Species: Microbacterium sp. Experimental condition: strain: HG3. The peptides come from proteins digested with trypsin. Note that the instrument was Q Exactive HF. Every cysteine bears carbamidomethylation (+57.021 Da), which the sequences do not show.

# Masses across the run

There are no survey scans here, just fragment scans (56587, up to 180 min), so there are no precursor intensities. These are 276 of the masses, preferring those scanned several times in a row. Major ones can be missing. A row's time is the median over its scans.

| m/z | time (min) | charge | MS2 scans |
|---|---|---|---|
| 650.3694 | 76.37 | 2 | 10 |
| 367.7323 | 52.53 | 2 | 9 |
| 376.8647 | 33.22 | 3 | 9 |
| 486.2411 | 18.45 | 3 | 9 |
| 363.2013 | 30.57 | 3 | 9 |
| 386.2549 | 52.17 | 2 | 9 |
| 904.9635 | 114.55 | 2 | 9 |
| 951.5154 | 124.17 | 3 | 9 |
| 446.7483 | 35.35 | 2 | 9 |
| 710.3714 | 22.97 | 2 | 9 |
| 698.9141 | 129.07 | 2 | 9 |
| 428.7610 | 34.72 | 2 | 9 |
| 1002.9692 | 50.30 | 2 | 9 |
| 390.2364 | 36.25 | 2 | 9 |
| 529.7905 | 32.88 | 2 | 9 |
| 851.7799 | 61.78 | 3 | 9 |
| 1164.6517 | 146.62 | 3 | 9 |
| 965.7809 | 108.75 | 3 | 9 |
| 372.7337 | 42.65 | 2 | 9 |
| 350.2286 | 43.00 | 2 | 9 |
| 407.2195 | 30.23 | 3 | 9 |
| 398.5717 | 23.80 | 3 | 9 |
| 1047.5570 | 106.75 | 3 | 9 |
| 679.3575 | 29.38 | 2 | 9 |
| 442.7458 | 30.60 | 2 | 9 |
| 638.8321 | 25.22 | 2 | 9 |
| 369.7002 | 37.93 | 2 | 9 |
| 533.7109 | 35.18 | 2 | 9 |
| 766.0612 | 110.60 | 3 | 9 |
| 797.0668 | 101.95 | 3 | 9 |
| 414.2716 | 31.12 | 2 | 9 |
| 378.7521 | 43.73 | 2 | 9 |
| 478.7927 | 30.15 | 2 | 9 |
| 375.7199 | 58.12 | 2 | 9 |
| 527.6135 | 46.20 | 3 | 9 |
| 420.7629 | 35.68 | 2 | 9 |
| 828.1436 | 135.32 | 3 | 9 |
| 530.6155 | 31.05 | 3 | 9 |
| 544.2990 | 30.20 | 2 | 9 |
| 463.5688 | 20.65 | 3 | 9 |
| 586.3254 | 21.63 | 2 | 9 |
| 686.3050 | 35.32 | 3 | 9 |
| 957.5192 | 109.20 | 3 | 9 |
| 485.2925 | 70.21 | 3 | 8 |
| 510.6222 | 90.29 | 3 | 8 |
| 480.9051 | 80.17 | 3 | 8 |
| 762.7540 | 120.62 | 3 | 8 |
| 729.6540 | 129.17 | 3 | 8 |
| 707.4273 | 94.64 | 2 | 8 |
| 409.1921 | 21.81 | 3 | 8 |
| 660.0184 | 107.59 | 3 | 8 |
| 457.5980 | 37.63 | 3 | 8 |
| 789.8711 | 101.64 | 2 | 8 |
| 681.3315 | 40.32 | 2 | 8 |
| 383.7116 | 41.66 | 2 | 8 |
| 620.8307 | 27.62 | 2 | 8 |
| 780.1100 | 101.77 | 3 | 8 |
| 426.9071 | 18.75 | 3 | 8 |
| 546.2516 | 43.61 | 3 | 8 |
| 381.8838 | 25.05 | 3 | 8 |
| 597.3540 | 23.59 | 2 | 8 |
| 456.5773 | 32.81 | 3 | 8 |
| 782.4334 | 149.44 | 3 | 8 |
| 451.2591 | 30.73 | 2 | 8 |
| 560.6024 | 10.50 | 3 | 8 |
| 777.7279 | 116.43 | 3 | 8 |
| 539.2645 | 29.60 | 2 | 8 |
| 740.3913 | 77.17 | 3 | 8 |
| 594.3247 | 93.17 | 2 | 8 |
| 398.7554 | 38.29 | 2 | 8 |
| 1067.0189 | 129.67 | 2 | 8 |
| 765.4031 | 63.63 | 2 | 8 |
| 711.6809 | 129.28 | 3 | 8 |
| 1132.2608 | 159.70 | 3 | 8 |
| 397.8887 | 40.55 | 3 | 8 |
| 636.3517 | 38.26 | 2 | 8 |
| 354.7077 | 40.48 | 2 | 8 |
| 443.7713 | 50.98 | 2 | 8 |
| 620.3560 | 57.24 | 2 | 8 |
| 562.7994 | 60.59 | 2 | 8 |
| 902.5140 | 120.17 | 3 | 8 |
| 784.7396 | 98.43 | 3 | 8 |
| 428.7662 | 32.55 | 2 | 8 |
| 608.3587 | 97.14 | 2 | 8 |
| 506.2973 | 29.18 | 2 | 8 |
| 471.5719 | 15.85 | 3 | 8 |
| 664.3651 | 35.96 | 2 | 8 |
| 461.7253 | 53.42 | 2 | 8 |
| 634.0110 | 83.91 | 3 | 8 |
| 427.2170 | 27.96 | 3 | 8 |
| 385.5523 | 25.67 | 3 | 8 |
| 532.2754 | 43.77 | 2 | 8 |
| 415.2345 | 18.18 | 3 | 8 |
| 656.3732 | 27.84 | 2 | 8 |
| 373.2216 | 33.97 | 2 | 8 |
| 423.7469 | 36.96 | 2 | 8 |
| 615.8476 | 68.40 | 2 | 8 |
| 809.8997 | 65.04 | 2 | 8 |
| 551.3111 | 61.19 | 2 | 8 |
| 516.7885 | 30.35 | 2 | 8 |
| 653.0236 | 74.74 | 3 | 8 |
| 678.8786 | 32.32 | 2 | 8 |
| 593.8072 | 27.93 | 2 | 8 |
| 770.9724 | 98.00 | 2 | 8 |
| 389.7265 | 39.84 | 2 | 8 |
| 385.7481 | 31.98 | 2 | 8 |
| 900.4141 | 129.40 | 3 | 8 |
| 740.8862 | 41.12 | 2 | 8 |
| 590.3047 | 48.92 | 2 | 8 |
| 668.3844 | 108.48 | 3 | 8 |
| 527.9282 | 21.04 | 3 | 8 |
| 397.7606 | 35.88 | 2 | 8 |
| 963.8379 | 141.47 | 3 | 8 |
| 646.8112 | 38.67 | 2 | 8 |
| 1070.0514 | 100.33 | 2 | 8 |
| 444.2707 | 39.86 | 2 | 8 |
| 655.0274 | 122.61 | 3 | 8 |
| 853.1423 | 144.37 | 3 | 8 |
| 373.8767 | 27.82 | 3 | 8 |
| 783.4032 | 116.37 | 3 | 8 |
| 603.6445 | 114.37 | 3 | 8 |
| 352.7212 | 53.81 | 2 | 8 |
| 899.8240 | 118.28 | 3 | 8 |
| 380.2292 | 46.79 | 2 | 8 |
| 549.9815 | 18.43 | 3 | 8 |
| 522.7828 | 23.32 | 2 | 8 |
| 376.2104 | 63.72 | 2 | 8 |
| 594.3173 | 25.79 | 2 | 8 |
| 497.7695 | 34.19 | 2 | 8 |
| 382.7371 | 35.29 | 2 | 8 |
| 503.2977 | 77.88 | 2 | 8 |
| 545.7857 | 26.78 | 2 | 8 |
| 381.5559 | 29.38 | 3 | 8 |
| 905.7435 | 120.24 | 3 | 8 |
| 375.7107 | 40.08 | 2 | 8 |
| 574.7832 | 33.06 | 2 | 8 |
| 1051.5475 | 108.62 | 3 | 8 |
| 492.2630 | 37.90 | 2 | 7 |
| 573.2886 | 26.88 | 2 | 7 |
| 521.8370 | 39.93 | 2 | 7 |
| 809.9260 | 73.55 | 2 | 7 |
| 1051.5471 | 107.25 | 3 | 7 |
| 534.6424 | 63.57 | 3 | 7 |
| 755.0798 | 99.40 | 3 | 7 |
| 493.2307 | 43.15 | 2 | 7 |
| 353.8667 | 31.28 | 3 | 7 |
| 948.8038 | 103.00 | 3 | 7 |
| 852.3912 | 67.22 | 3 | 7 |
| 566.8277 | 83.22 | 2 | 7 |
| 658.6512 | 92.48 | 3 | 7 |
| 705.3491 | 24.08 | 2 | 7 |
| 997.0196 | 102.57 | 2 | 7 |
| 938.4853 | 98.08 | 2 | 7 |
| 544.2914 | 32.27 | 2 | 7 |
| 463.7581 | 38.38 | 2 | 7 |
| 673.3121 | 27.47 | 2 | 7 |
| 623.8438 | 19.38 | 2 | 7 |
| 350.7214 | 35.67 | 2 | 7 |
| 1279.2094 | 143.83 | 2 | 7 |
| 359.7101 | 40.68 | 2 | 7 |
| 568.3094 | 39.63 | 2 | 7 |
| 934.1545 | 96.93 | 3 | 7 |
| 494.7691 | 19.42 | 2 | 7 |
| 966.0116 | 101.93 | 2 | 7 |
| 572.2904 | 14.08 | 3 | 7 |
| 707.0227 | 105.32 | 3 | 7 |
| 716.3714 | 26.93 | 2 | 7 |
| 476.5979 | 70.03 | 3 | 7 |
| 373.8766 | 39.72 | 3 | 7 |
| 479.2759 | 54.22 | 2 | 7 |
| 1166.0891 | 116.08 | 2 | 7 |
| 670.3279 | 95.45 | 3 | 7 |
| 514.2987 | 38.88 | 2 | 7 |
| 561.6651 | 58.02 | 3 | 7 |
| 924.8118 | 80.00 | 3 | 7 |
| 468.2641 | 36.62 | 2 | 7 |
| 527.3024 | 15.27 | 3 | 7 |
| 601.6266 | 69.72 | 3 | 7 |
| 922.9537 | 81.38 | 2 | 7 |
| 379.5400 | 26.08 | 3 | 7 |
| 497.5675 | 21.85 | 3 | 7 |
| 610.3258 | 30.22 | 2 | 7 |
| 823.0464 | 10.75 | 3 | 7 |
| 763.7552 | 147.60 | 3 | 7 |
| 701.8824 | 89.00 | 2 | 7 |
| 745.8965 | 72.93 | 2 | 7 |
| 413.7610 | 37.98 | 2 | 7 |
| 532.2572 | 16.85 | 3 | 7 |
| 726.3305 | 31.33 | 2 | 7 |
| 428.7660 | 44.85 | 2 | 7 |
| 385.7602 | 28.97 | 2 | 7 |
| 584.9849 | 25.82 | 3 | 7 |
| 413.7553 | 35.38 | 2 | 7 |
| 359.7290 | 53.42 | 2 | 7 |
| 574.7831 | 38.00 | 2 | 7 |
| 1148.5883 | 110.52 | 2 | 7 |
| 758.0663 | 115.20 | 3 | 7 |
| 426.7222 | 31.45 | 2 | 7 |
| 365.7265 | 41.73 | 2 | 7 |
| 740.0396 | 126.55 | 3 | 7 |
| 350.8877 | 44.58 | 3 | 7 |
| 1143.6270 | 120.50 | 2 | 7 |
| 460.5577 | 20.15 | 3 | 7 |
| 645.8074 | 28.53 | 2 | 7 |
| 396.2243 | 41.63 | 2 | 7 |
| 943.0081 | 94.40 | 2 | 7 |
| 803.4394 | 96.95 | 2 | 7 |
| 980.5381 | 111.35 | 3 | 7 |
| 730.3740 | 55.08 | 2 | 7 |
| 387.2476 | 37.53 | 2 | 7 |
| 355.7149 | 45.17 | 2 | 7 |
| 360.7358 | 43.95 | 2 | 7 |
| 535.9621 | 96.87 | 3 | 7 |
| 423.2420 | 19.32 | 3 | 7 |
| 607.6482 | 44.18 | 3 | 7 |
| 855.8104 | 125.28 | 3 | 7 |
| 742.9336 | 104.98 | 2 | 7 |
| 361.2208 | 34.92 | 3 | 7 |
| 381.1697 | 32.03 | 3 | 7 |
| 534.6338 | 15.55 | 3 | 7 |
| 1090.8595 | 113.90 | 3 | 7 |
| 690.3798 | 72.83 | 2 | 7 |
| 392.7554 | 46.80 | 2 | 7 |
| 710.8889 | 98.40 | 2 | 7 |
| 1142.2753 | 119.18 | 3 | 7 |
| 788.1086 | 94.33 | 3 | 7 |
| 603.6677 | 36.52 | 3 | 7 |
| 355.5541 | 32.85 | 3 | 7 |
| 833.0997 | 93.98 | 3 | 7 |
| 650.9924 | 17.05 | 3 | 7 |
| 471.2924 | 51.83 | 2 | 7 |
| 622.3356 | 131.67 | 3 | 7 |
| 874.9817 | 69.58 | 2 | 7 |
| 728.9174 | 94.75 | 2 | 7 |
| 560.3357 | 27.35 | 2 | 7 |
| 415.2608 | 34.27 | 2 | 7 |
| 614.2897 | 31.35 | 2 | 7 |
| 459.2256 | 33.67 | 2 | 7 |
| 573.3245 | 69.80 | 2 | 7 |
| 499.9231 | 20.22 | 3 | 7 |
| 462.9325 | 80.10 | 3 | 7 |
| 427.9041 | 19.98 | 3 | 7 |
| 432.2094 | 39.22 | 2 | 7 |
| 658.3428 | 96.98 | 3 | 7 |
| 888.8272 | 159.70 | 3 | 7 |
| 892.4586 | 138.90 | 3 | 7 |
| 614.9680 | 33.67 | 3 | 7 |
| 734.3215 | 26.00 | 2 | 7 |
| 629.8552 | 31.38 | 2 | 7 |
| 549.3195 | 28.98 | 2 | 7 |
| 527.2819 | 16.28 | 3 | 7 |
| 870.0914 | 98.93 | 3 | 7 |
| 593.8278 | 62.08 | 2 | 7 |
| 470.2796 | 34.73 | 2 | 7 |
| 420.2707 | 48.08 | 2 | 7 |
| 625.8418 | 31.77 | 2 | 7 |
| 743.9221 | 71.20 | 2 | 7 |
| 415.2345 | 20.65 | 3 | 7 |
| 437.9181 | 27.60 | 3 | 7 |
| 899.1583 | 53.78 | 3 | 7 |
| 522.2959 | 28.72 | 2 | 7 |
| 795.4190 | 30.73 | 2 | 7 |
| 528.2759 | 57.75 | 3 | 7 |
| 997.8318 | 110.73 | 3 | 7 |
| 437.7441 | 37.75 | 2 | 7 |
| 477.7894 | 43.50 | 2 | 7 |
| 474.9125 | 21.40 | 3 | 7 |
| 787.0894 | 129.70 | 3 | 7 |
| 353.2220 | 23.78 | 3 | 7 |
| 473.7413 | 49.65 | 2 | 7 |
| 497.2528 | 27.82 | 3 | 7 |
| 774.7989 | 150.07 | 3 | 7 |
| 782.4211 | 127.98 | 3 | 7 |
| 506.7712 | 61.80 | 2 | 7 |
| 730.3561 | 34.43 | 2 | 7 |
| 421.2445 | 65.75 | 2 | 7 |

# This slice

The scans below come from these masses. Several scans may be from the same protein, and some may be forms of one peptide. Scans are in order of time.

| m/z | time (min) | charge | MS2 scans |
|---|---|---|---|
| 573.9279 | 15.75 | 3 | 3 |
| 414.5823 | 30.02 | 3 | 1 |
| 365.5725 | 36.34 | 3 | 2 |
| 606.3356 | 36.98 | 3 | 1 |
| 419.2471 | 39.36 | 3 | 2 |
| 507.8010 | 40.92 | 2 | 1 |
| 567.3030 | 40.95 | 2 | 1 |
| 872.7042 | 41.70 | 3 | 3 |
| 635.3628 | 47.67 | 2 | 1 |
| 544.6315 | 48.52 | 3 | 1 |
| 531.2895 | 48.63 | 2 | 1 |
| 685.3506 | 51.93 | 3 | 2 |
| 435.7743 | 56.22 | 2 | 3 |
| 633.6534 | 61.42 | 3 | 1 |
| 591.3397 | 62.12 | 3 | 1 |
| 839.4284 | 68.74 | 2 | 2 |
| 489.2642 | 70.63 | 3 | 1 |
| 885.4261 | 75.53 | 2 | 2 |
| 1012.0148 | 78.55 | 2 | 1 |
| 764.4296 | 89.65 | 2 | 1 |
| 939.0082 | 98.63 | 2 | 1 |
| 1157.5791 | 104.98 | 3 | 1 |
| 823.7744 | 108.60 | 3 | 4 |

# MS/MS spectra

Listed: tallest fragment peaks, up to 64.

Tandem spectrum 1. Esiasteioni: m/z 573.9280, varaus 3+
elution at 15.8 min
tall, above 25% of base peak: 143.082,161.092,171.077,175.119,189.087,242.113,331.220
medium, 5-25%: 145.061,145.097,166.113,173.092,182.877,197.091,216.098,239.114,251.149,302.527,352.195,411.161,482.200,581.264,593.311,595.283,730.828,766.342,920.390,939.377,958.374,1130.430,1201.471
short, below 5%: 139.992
Suggested sequence: STAGDTHLGGDDFDRR
Match confidence: 0.90
From: Chaperone protein DnaK (dnaK_1, A0A4Y4B509, Microbacterium maritypicum)
Peak identities:
175.12 → y1
331.22 → y2
166.11 → y2++
593.31 → y4
730.83 → y13++
766.34 → y14++
189.09 → b2
920.39 → y8-NH3
171.08 → b2-H2O
242.11 → b3-H2O
161.09 → a2
145.10 → int TA-CO
173.09 → int TA
239.11 → int TH
251.15 → int HL
352.20 → int THL
411.16 → int GDTH

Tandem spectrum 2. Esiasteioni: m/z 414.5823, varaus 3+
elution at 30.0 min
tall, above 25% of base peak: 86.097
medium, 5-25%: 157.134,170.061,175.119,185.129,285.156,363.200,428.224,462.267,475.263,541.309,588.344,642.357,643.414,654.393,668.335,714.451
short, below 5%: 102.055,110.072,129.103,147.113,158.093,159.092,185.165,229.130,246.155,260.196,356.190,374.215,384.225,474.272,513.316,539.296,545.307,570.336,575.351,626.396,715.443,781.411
Suggested sequence: ARAELLITQAR
Match confidence: 0.99
From: Chaperone protein DnaK (dnaK_1, A0A4Y4B509, Microbacterium maritypicum)
Peak identities:
175.12 → y1
246.16 → y2
374.22 → y3
475.26 → y4
588.34 → y5
428.22 → b4
541.31 → b5
654.39 → b6
158.09 → y1-NH3
229.13 → y2-NH3
570.34 → y5-H2O
513.32 → a5
626.40 → a6
86.10 → imm. L/I
102.06 → imm. E
Apparently also in the isolation window: GDRPLEIVSTR (3+), giving y3 363.20, y4 462.27, b5 539.30, y5 575.35, b6 668.34

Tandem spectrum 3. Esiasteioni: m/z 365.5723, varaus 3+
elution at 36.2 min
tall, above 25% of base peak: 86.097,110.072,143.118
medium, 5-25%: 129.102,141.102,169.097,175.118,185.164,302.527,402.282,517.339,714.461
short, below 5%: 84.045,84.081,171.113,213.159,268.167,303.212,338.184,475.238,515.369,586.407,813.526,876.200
Suggested sequence: IPAVQALVKR
Match confidence: 0.99
From: Chaperone protein DnaK (dnaK_1, A0A4Y4B509, Microbacterium maritypicum)
Peak identities:
175.12 → y1
303.21 → y2
402.28 → y3
515.37 → y4
586.41 → y5
714.46 → y6
813.53 → y7
141.10 → int PA-CO
143.12 → int AV-CO
169.10 → int PA
171.11 → int AV
185.16 → int LV-CO
213.16 → int LV
268.17 → int PAV
84.05 → imm. Q-NH3
84.08 → imm. K-NH3
86.10 → imm. L/I

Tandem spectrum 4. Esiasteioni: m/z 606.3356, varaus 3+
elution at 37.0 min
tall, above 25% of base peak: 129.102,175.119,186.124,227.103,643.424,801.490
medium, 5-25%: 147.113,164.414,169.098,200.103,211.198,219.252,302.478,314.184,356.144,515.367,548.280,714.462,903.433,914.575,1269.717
Suggested sequence: GKQYAPEEISAQVLRK
Match confidence: 0.99
From: Chaperone protein DnaK (dnaK_1, A0A4Y4B509, Microbacterium maritypicum)
Peak identities:
147.11 → y1
515.37 → y4
643.42 → y5
714.46 → y6
801.49 → y7
914.58 → y8
1269.72 → y11
186.12 → b2
314.18 → b3
548.28 → b5
903.43 → b8
129.10 → y1-H2O
169.10 → b2-NH3
200.10 → int AQ
227.10 → int PE
356.14 → int PEE

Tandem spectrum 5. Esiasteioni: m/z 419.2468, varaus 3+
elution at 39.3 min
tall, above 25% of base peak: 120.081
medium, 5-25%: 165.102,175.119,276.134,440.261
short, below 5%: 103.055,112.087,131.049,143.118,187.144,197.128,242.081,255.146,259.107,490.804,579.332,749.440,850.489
Suggested sequence: FQLTGIRPAPR
Match confidence: 0.90
From: Chaperone protein DnaK (dnaK_1, A0A4Y4B509, Microbacterium maritypicum)
Peak identities:
175.12 → y1
440.26 → y4
490.80 → y9++
276.13 → b2
255.15 → y2-NH3
579.33 → y5-NH3
749.44 → y7-NH3
850.49 → y8-NH3
259.11 → b2-NH3
112.09 → imm. R-NH3
120.08 → imm. F

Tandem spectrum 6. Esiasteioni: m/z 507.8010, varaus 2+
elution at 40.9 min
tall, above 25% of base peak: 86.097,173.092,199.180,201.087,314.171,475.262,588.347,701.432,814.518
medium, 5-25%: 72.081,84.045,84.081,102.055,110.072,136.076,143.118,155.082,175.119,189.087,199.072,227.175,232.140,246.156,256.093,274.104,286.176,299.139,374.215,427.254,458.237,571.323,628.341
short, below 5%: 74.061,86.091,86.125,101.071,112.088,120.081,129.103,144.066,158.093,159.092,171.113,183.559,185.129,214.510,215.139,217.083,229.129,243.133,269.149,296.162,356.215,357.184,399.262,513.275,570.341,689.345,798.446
Compared with scan 2, this peptide measures about 227.14 Da lighter. The peaks in common include scan 2's y1, y2, y3, y4 and y5. Shifted by that mass: scan 2's b4 to 201.09 (b2 here), b5 to 314.17 (b3 here), b6 to 427.25 (b4 here).
Suggested sequence: AELLITQAR
Match confidence: 0.99
From: Chaperone protein DnaK (dnaK_1, A0A4Y4B509, Microbacterium maritypicum)
Peak identities:
175.12 → y1
246.16 → y2
374.22 → y3
475.26 → y4
588.35 → y5
701.43 → y6
814.52 → y7
201.09 → b2
314.17 → b3
427.25 → b4
158.09 → y1-NH3
229.13 → y2-NH3
357.18 → y3-NH3
458.24 → y4-NH3
570.34 → y5-H2O
571.32 → y5-NH3
296.16 → b3-H2O
173.09 → a2
286.18 → a3
399.26 → a4
199.18 → int LL-CO
215.14 → int IT
227.18 → int LL
243.13 → int EL
74.06 → imm. T
84.05 → imm. E-H2O
86.10 → imm. L/I
101.07 → imm. Q
102.06 → imm. E
112.09 → imm. R-NH3

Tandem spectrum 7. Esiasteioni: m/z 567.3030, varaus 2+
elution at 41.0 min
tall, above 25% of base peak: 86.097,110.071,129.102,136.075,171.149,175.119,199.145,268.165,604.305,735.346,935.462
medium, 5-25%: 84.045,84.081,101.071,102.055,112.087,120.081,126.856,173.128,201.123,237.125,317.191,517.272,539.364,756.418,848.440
Suggested sequence: VVSLMSAEAAR
Match confidence: 0.99
Peak identities:
175.12 → y1
317.19 → y3
517.27 → y5
604.31 → y6
735.35 → y7
848.44 → y8
935.46 → y9
199.15 → b2
268.17 → b3-H2O
171.15 → a2
173.13 → int SL-CO
201.12 → int SL
84.05 → imm. E-H2O
86.10 → imm. L/I
102.06 → imm. E
112.09 → imm. R-NH3

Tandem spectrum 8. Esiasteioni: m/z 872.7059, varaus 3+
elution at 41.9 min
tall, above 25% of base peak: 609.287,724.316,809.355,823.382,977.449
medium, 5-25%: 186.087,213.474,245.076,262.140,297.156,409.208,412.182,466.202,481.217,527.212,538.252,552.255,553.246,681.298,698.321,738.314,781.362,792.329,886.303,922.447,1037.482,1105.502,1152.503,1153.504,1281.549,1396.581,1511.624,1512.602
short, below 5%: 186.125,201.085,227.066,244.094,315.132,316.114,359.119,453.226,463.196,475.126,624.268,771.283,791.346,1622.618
Suggested sequence: ANASHAEQPAQDDEDDVVDAEFDK
Match confidence: 0.99
From: Chaperone protein DnaK (dnaK_1, A0A4Y4B509, Microbacterium maritypicum)
Peak identities:
262.14 → y2
409.21 → y3
538.25 → y4
609.29 → y5
724.32 → y6
823.38 → y7
922.45 → y8
1037.48 → y9
1152.50 → y10
1281.55 → y11
1396.58 → y12
1511.62 → y13
186.09 → b2
481.22 → b5
552.26 → b6
681.30 → b7
809.36 → b8
977.45 → b10
1105.50 → b11
553.25 → b11++
1622.62 → y14-NH3
791.35 → b8-H2O
792.33 → b8-NH3
781.36 → a8
201.09 → int AE
227.07 → int DE-H2O
244.09 → int QD
245.08 → int DE
297.16 → int QPA
315.13 → int AQD
316.11 → int DAE
359.12 → int QDD
412.18 → int PAQD
466.20 → int HAEQ
527.21 → int PAQDD
1153.50 → y10 M+1

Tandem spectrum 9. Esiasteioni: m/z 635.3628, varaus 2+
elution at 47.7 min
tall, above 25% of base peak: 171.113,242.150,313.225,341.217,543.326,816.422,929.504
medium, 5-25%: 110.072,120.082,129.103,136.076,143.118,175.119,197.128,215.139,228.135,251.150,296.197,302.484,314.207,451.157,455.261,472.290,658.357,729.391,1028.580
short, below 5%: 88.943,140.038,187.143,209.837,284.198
Suggested sequence: LGAVLSADAPTVR
Match confidence: 0.99
Peak identities:
175.12 → y1
472.29 → y4
543.33 → y5
658.36 → y6
729.39 → y7
816.42 → y8
929.50 → y9
1028.58 → y10
171.11 → b2
242.15 → b3
341.22 → b4
455.26 → y4-NH3
143.12 → a2
313.23 → a4
228.14 → int GAV
284.20 → int AVL

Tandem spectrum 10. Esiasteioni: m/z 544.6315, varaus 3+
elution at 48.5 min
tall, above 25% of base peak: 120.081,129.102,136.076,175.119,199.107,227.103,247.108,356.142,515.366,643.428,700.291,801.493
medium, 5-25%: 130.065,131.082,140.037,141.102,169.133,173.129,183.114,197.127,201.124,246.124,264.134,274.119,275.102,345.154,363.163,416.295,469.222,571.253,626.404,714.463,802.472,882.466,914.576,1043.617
Against scan 4, the neutral mass is about 185.11 Da lighter. Recurring here: that scan's y4, y5, y6, y7 and y8. Shifted by that mass: scan 4's b5 to 363.16 (b3 here).
Suggested sequence: QYAPEEISAQVLRK
Match confidence: 0.99
From: Chaperone protein DnaK (dnaK_1, A0A4Y4B509, Microbacterium maritypicum)
Peak identities:
416.30 → y3
515.37 → y4
643.43 → y5
714.46 → y6
801.49 → y7
914.58 → y8
1043.62 → y9
363.16 → b3
129.10 → y1-H2O
626.40 → y5-NH3
274.12 → b2-H2O
275.10 → b2-NH3
345.15 → b3-H2O
571.25 → b5-H2O
700.29 → b6-H2O
264.13 → a2
173.13 → int IS-CO
183.11 → int IS-H2O
199.11 → int PE-CO
201.12 → int IS
227.10 → int PE
356.14 → int PEE
136.08 → imm. Y

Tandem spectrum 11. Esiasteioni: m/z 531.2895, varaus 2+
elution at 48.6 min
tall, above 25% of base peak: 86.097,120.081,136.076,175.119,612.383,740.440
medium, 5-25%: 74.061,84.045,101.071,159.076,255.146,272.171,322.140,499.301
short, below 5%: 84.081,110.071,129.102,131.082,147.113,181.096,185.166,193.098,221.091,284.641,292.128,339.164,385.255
Suggested sequence: TGYQLNLPR
Match confidence: 0.99
Peak identities:
175.12 → y1
272.17 → y2
385.26 → y3
499.30 → y4
612.38 → y5
740.44 → y6
159.08 → b2
322.14 → b3
255.15 → y2-NH3
74.06 → a1
131.08 → a2
193.10 → int GY-CO
221.09 → int GY
292.13 → int YQ
84.05 → imm. Q-NH3
86.10 → imm. L/I
101.07 → imm. Q
136.08 → imm. Y

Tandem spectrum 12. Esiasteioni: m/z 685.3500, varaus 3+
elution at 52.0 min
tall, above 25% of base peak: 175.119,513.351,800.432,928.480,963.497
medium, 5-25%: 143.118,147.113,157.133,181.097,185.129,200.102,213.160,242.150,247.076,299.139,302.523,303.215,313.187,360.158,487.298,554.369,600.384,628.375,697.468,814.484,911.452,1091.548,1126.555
Suggested sequence: KAQIIMDYYQGDDPLKR
Match confidence: 0.99
From: Class 1b ribonucleoside-diphosphate reductase subunit beta (nrdF, A0ACD4B3N1, Microbacterium maritypicum)
Peak identities:
175.12 → y1
303.22 → y2
513.35 → y4
628.38 → y5
928.48 → y8
1091.55 → y9
554.37 → b5
800.43 → b7
963.50 → b8
1126.56 → b9
911.45 → y8-NH3
200.10 → int AQ
242.15 → int QI
247.08 → int MD
313.19 → int AQI
360.16 → int IMD

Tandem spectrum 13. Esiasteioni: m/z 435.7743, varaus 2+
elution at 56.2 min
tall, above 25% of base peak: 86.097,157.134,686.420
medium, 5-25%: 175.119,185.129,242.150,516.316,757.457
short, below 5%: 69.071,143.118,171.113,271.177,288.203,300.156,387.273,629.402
Suggested sequence: IAGLEVLR
Match confidence: 0.99
From: Chaperone protein DnaK (dnaK_1, A0A4Y4B509, Microbacterium maritypicum)
Peak identities:
175.12 → y1
288.20 → y2
387.27 → y3
516.32 → y4
629.40 → y5
686.42 → y6
757.46 → y7
185.13 → b2
242.15 → b3
271.18 → y2-NH3
157.13 → a2
143.12 → int GL-CO
171.11 → int GL
300.16 → int GLE
86.10 → imm. L/I

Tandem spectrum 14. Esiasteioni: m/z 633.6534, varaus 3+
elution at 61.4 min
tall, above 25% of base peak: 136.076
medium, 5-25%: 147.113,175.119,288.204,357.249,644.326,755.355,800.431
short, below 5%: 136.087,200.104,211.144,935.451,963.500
Suggested sequence: KAQIIMDYYQGDDPLK picked at isotope +1
Match confidence: 0.90
From: Class 1b ribonucleoside-diphosphate reductase subunit beta (nrdF, A0ACD4B3N1, Microbacterium maritypicum)
Peak identities:
147.11 → y1
357.25 → y3
644.33 → y6
935.45 → y8
800.43 → b7
963.50 → b8
755.36 → y7-NH3
200.10 → int AQ
211.14 → int PL
136.08 → imm. Y

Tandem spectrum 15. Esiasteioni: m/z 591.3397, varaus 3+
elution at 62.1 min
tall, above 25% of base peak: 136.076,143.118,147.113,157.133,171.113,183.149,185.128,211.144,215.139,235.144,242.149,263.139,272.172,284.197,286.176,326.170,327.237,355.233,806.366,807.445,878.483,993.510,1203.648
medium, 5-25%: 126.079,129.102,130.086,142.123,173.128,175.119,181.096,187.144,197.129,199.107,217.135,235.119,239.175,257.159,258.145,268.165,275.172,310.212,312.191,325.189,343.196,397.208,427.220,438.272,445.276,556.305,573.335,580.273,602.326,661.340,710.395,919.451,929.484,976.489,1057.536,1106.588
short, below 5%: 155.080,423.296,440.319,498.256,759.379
Suggested sequence: LGIALTPLDAPHQGLQK
Match confidence: 0.99
Peak identities:
147.11 → y1
275.17 → y2
445.28 → y4
573.34 → y5
710.40 → y6
807.45 → y7
878.48 → y8
993.51 → y9
1106.59 → y10
1203.65 → y11
602.33 → y11++
171.11 → b2
284.20 → b3
355.23 → b4
129.10 → y1-H2O
130.09 → y1-NH3
257.16 → y2-H2O
258.15 → y2-NH3
556.31 → y5-NH3
976.49 → y9-NH3
143.12 → a2
327.24 → a4
157.13 → int IA-CO
181.10 → int TP-H2O
183.15 → int PL-CO
185.13 → int IA
187.14 → int LT-CO
197.13 → int LT-H2O
199.11 → int TP
211.14 → int PL
215.14 → int LT
235.12 → int PH
242.15 → int LQ
268.17 → int ALT-H2O
286.18 → int ALT
312.19 → int LTP
326.17 → int PLD
397.21 → int PLDA
427.22 → int TPLD
661.34 → int PHQGLQ

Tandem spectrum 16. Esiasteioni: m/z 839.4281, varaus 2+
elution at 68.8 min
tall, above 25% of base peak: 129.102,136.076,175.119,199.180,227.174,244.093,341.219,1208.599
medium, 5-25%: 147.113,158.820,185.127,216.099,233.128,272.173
Suggested sequence: IINEPTAAALAYGMDK
Match confidence: 0.85
From: Chaperone protein DnaK (dnaK_1, A0A4Y4B509, Microbacterium maritypicum)
Peak identities:
147.11 → y1
1208.60 → y12
227.17 → b2
341.22 → b3
129.10 → y1-H2O
199.18 → a2
185.13 → int AL
216.10 → int NE-CO
244.09 → int NE
136.08 → imm. Y

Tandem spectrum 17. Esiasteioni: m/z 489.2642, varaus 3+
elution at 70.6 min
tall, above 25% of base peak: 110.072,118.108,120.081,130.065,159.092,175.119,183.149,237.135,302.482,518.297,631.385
Suggested sequence: VHIDSWPLLTER
Match confidence: 0.90
Peak identities:
175.12 → y1
518.30 → y4
631.39 → y5
237.14 → b2
110.07 → imm. H
159.09 → imm. W

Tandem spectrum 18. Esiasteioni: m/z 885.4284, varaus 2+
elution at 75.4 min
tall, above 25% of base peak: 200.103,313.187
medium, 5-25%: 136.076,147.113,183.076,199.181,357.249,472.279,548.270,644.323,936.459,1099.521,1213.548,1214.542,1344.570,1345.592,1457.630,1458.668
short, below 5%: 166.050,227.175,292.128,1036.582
Suggested sequence: AQIIMDYYQGDDPLK
Match confidence: 0.99
From: Class 1b ribonucleoside-diphosphate reductase subunit beta (nrdF, A0ACD4B3N1, Microbacterium maritypicum)
Peak identities:
147.11 → y1
357.25 → y3
472.28 → y4
644.32 → y6
1213.55 → y10
1344.57 → y11
200.10 → b2
313.19 → b3
183.08 → b2-NH3
199.18 → int II-CO
227.18 → int II
292.13 → int YQ
136.08 → imm. Y

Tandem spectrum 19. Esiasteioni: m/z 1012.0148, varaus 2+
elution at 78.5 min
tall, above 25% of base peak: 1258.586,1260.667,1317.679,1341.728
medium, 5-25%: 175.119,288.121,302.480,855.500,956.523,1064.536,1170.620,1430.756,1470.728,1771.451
Suggested sequence: SEAYAALGPVPDSVASAYVR
Match confidence: 0.90
Peak identities:
175.12 → y1
1064.54 → y10
1260.67 → y12
1317.68 → y13
1430.76 → y14
288.12 → b3
1258.59 → b13

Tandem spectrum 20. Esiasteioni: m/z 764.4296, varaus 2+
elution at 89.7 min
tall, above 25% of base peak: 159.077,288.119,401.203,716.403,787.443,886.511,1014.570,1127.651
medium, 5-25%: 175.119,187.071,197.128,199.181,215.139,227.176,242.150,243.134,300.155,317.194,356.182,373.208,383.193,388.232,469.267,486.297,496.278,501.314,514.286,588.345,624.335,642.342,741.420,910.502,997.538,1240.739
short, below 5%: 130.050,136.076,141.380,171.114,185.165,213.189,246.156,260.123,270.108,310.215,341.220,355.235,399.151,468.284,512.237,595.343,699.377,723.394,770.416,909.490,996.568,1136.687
Suggested sequence: TGELLQVAQSLAAAR
Match confidence: 0.99
From: Chaperone protein DnaK (dnaK_1, A0A4Y4B509, Microbacterium maritypicum)
Peak identities:
175.12 → y1
246.16 → y2
317.19 → y3
388.23 → y4
501.31 → y5
588.35 → y6
716.40 → y7
787.44 → y8
886.51 → y9
1014.57 → y10
1127.65 → y11
1240.74 → y12
159.08 → b2
288.12 → b3
401.20 → b4
514.29 → b5
642.34 → b6
741.42 → b7
699.38 → y7-NH3
770.42 → y8-NH3
996.57 → y10-H2O
997.54 → y10-NH3
270.11 → b3-H2O
383.19 → b4-H2O
496.28 → b5-H2O
624.34 → b6-H2O
260.12 → a3
373.21 → a4
171.11 → int VA
187.07 → int GE
199.18 → int LL-CO
215.14 → int EL-CO
227.18 → int LL
242.15 → int LQ
243.13 → int EL
300.16 → int GEL
341.22 → int LQV
355.24 → int LLQ

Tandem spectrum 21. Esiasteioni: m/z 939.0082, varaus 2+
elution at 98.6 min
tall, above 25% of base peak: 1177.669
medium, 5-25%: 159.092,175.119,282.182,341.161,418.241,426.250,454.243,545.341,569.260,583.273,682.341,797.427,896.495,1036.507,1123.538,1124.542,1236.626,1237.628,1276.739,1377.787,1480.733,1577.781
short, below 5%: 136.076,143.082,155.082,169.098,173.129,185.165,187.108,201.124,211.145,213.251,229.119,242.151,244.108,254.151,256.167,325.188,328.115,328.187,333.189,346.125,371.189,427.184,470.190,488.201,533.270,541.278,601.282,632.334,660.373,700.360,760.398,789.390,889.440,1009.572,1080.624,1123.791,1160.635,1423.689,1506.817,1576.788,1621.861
Suggested sequence: AAIDETVPALVHDLVASR
Match confidence: 0.99
Peak identities:
175.12 → y1
333.19 → y3
545.34 → y5
660.37 → y6
797.43 → y7
896.50 → y8
1009.57 → y9
1080.62 → y10
1177.67 → y11
1276.74 → y12
1377.79 → y13
1506.82 → y14
1621.86 → y15
143.08 → b2
256.17 → b3
371.19 → b4
601.28 → b6
700.36 → b7
1160.64 → y11-NH3
583.27 → b6-H2O
682.34 → b7-H2O
169.10 → int PA
173.13 → int TV-CO
201.12 → int TV
229.12 → int ID
282.18 → int PAL
328.12 → int DET-H2O
328.19 → int DLV
346.13 → int DET
Apparently also in the isolation window: VSIPGWISFEQVDTAAR (2+), giving b2 187.11, y4 418.24, y5 533.27, y6 632.33, y7 760.40, y8 889.44, y9 1036.51, y10 1123.54, y11 1236.63

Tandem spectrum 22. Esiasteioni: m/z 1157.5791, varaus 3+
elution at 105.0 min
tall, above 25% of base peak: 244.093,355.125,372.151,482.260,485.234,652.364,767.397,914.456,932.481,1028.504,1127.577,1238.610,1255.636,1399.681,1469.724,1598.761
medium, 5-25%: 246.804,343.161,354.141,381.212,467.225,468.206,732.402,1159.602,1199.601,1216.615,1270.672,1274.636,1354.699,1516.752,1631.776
Suggested sequence: unknown
Several fragments fit a peptide of similar m/z: QDQLPSTHPIVAEINDLEDVQVNFDGITYAK (3+), giving b2 244.09, b3 372.15, y3 381.21, y4 482.26, b4 485.23, y6 652.36, y7 767.40, y8 914.46, y9 1028.50, y10 1127.58, y11 1255.64, y12 1354.70, y13 1469.72, y14 1598.76

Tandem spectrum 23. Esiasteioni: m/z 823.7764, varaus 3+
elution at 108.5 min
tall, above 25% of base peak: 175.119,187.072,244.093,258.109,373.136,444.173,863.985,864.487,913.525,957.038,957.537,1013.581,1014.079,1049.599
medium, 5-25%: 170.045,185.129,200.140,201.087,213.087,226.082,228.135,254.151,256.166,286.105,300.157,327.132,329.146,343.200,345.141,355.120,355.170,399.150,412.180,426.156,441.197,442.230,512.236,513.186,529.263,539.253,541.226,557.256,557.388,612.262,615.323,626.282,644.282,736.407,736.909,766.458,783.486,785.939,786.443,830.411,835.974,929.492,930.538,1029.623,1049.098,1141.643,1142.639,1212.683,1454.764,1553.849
Suggested sequence: DAGEALSVGVVGNAAEVFPELLRR
Match confidence: 0.99
Peak identities:
175.12 → y1
557.39 → y4
783.49 → y6
1029.62 → y8
736.41 → y13++
785.94 → y14++
863.99 → y16++
913.53 → y17++
957.04 → y18++
1013.58 → y19++
1049.10 → y20++
187.07 → b2
244.09 → b3
373.14 → b4
444.17 → b5
557.26 → b6
766.46 → y6-NH3
1141.64 → y9-NH3
1212.68 → y10-NH3
1553.85 → y14-NH3
226.08 → b3-H2O
626.28 → b7-H2O
345.14 → a4
529.26 → a6
185.13 → int AL
201.09 → int EA
256.17 → int VGV
258.11 → int AGE
300.16 → int AEV
329.15 → int AGEA
343.20 → int SVGV
736.91 → y13++ M+1
786.44 → y14++ M+1
864.49 → y16++ M+1
957.54 → y18++ M+1
1014.08 → y19++ M+1
1142.64 → y9-NH3 M+1

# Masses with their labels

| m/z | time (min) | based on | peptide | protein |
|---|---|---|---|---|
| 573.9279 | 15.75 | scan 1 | STAGDTHLGGDDFDRR | Chaperone protein DnaK (A0A4Y4B509) |
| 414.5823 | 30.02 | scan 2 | ARAELLITQAR | Chaperone protein DnaK (A0A4Y4B509) |
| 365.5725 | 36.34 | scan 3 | IPAVQALVKR | Chaperone protein DnaK (A0A4Y4B509) |
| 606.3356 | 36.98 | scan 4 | GKQYAPEEISAQVLRK | Chaperone protein DnaK (A0A4Y4B509) |
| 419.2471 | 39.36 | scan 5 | FQLTGIRPAPR | Chaperone protein DnaK (A0A4Y4B509) |
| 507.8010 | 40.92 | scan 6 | AELLITQAR | Chaperone protein DnaK (A0A4Y4B509) |
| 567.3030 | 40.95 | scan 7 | VVSLMSAEAAR | - |
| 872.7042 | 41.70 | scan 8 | ANASHAEQPAQDDEDDVVDAEFDK | Chaperone protein DnaK (A0A4Y4B509) |
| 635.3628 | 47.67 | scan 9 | LGAVLSADAPTVR | - |
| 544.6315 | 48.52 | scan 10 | QYAPEEISAQVLRK | Chaperone protein DnaK (A0A4Y4B509) |
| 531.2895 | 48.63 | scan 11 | TGYQLNLPR | - |
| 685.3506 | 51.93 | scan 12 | KAQIIMDYYQGDDPLKR | nrdF |
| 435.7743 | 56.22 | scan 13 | IAGLEVLR | Chaperone protein DnaK (A0A4Y4B509) |
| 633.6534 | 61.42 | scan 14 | KAQIIMDYYQGDDPLK picked at isotope +1 | nrdF |
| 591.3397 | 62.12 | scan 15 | LGIALTPLDAPHQGLQK | - |
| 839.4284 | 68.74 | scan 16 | IINEPTAAALAYGMDK | Chaperone protein DnaK (A0A4Y4B509) |
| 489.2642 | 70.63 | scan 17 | VHIDSWPLLTER | - |
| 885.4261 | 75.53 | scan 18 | AQIIMDYYQGDDPLK | nrdF |
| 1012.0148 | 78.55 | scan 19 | SEAYAALGPVPDSVASAYVR | - |
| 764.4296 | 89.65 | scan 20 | TGELLQVAQSLAAAR | Chaperone protein DnaK (A0A4Y4B509) |
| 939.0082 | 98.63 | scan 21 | AAIDETVPALVHDLVASR | - |
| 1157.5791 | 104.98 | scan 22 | unlabelled | - |
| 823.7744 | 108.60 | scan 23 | DAGEALSVGVVGNAAEVFPELLRR | - |

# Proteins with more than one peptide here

- Scans 1, 2, 3, 4, 5, 6, 8, 10, 13, 16 and 20: 11 peptides of Chaperone protein DnaK (dnaK_1, A0A4Y4B509, Microbacterium maritypicum). These scans cover residues 105-120, 158-181, 213-228, 339-348, 451-461, 557-567 and 583-621 of its 621 residues.
- Scans 12, 14 and 18: 3 peptides of Class 1b ribonucleoside-diphosphate reductase subunit beta (nrdF, A0ACD4B3N1, Microbacterium maritypicum). These scans cover residues 140-156 of its 325 residues.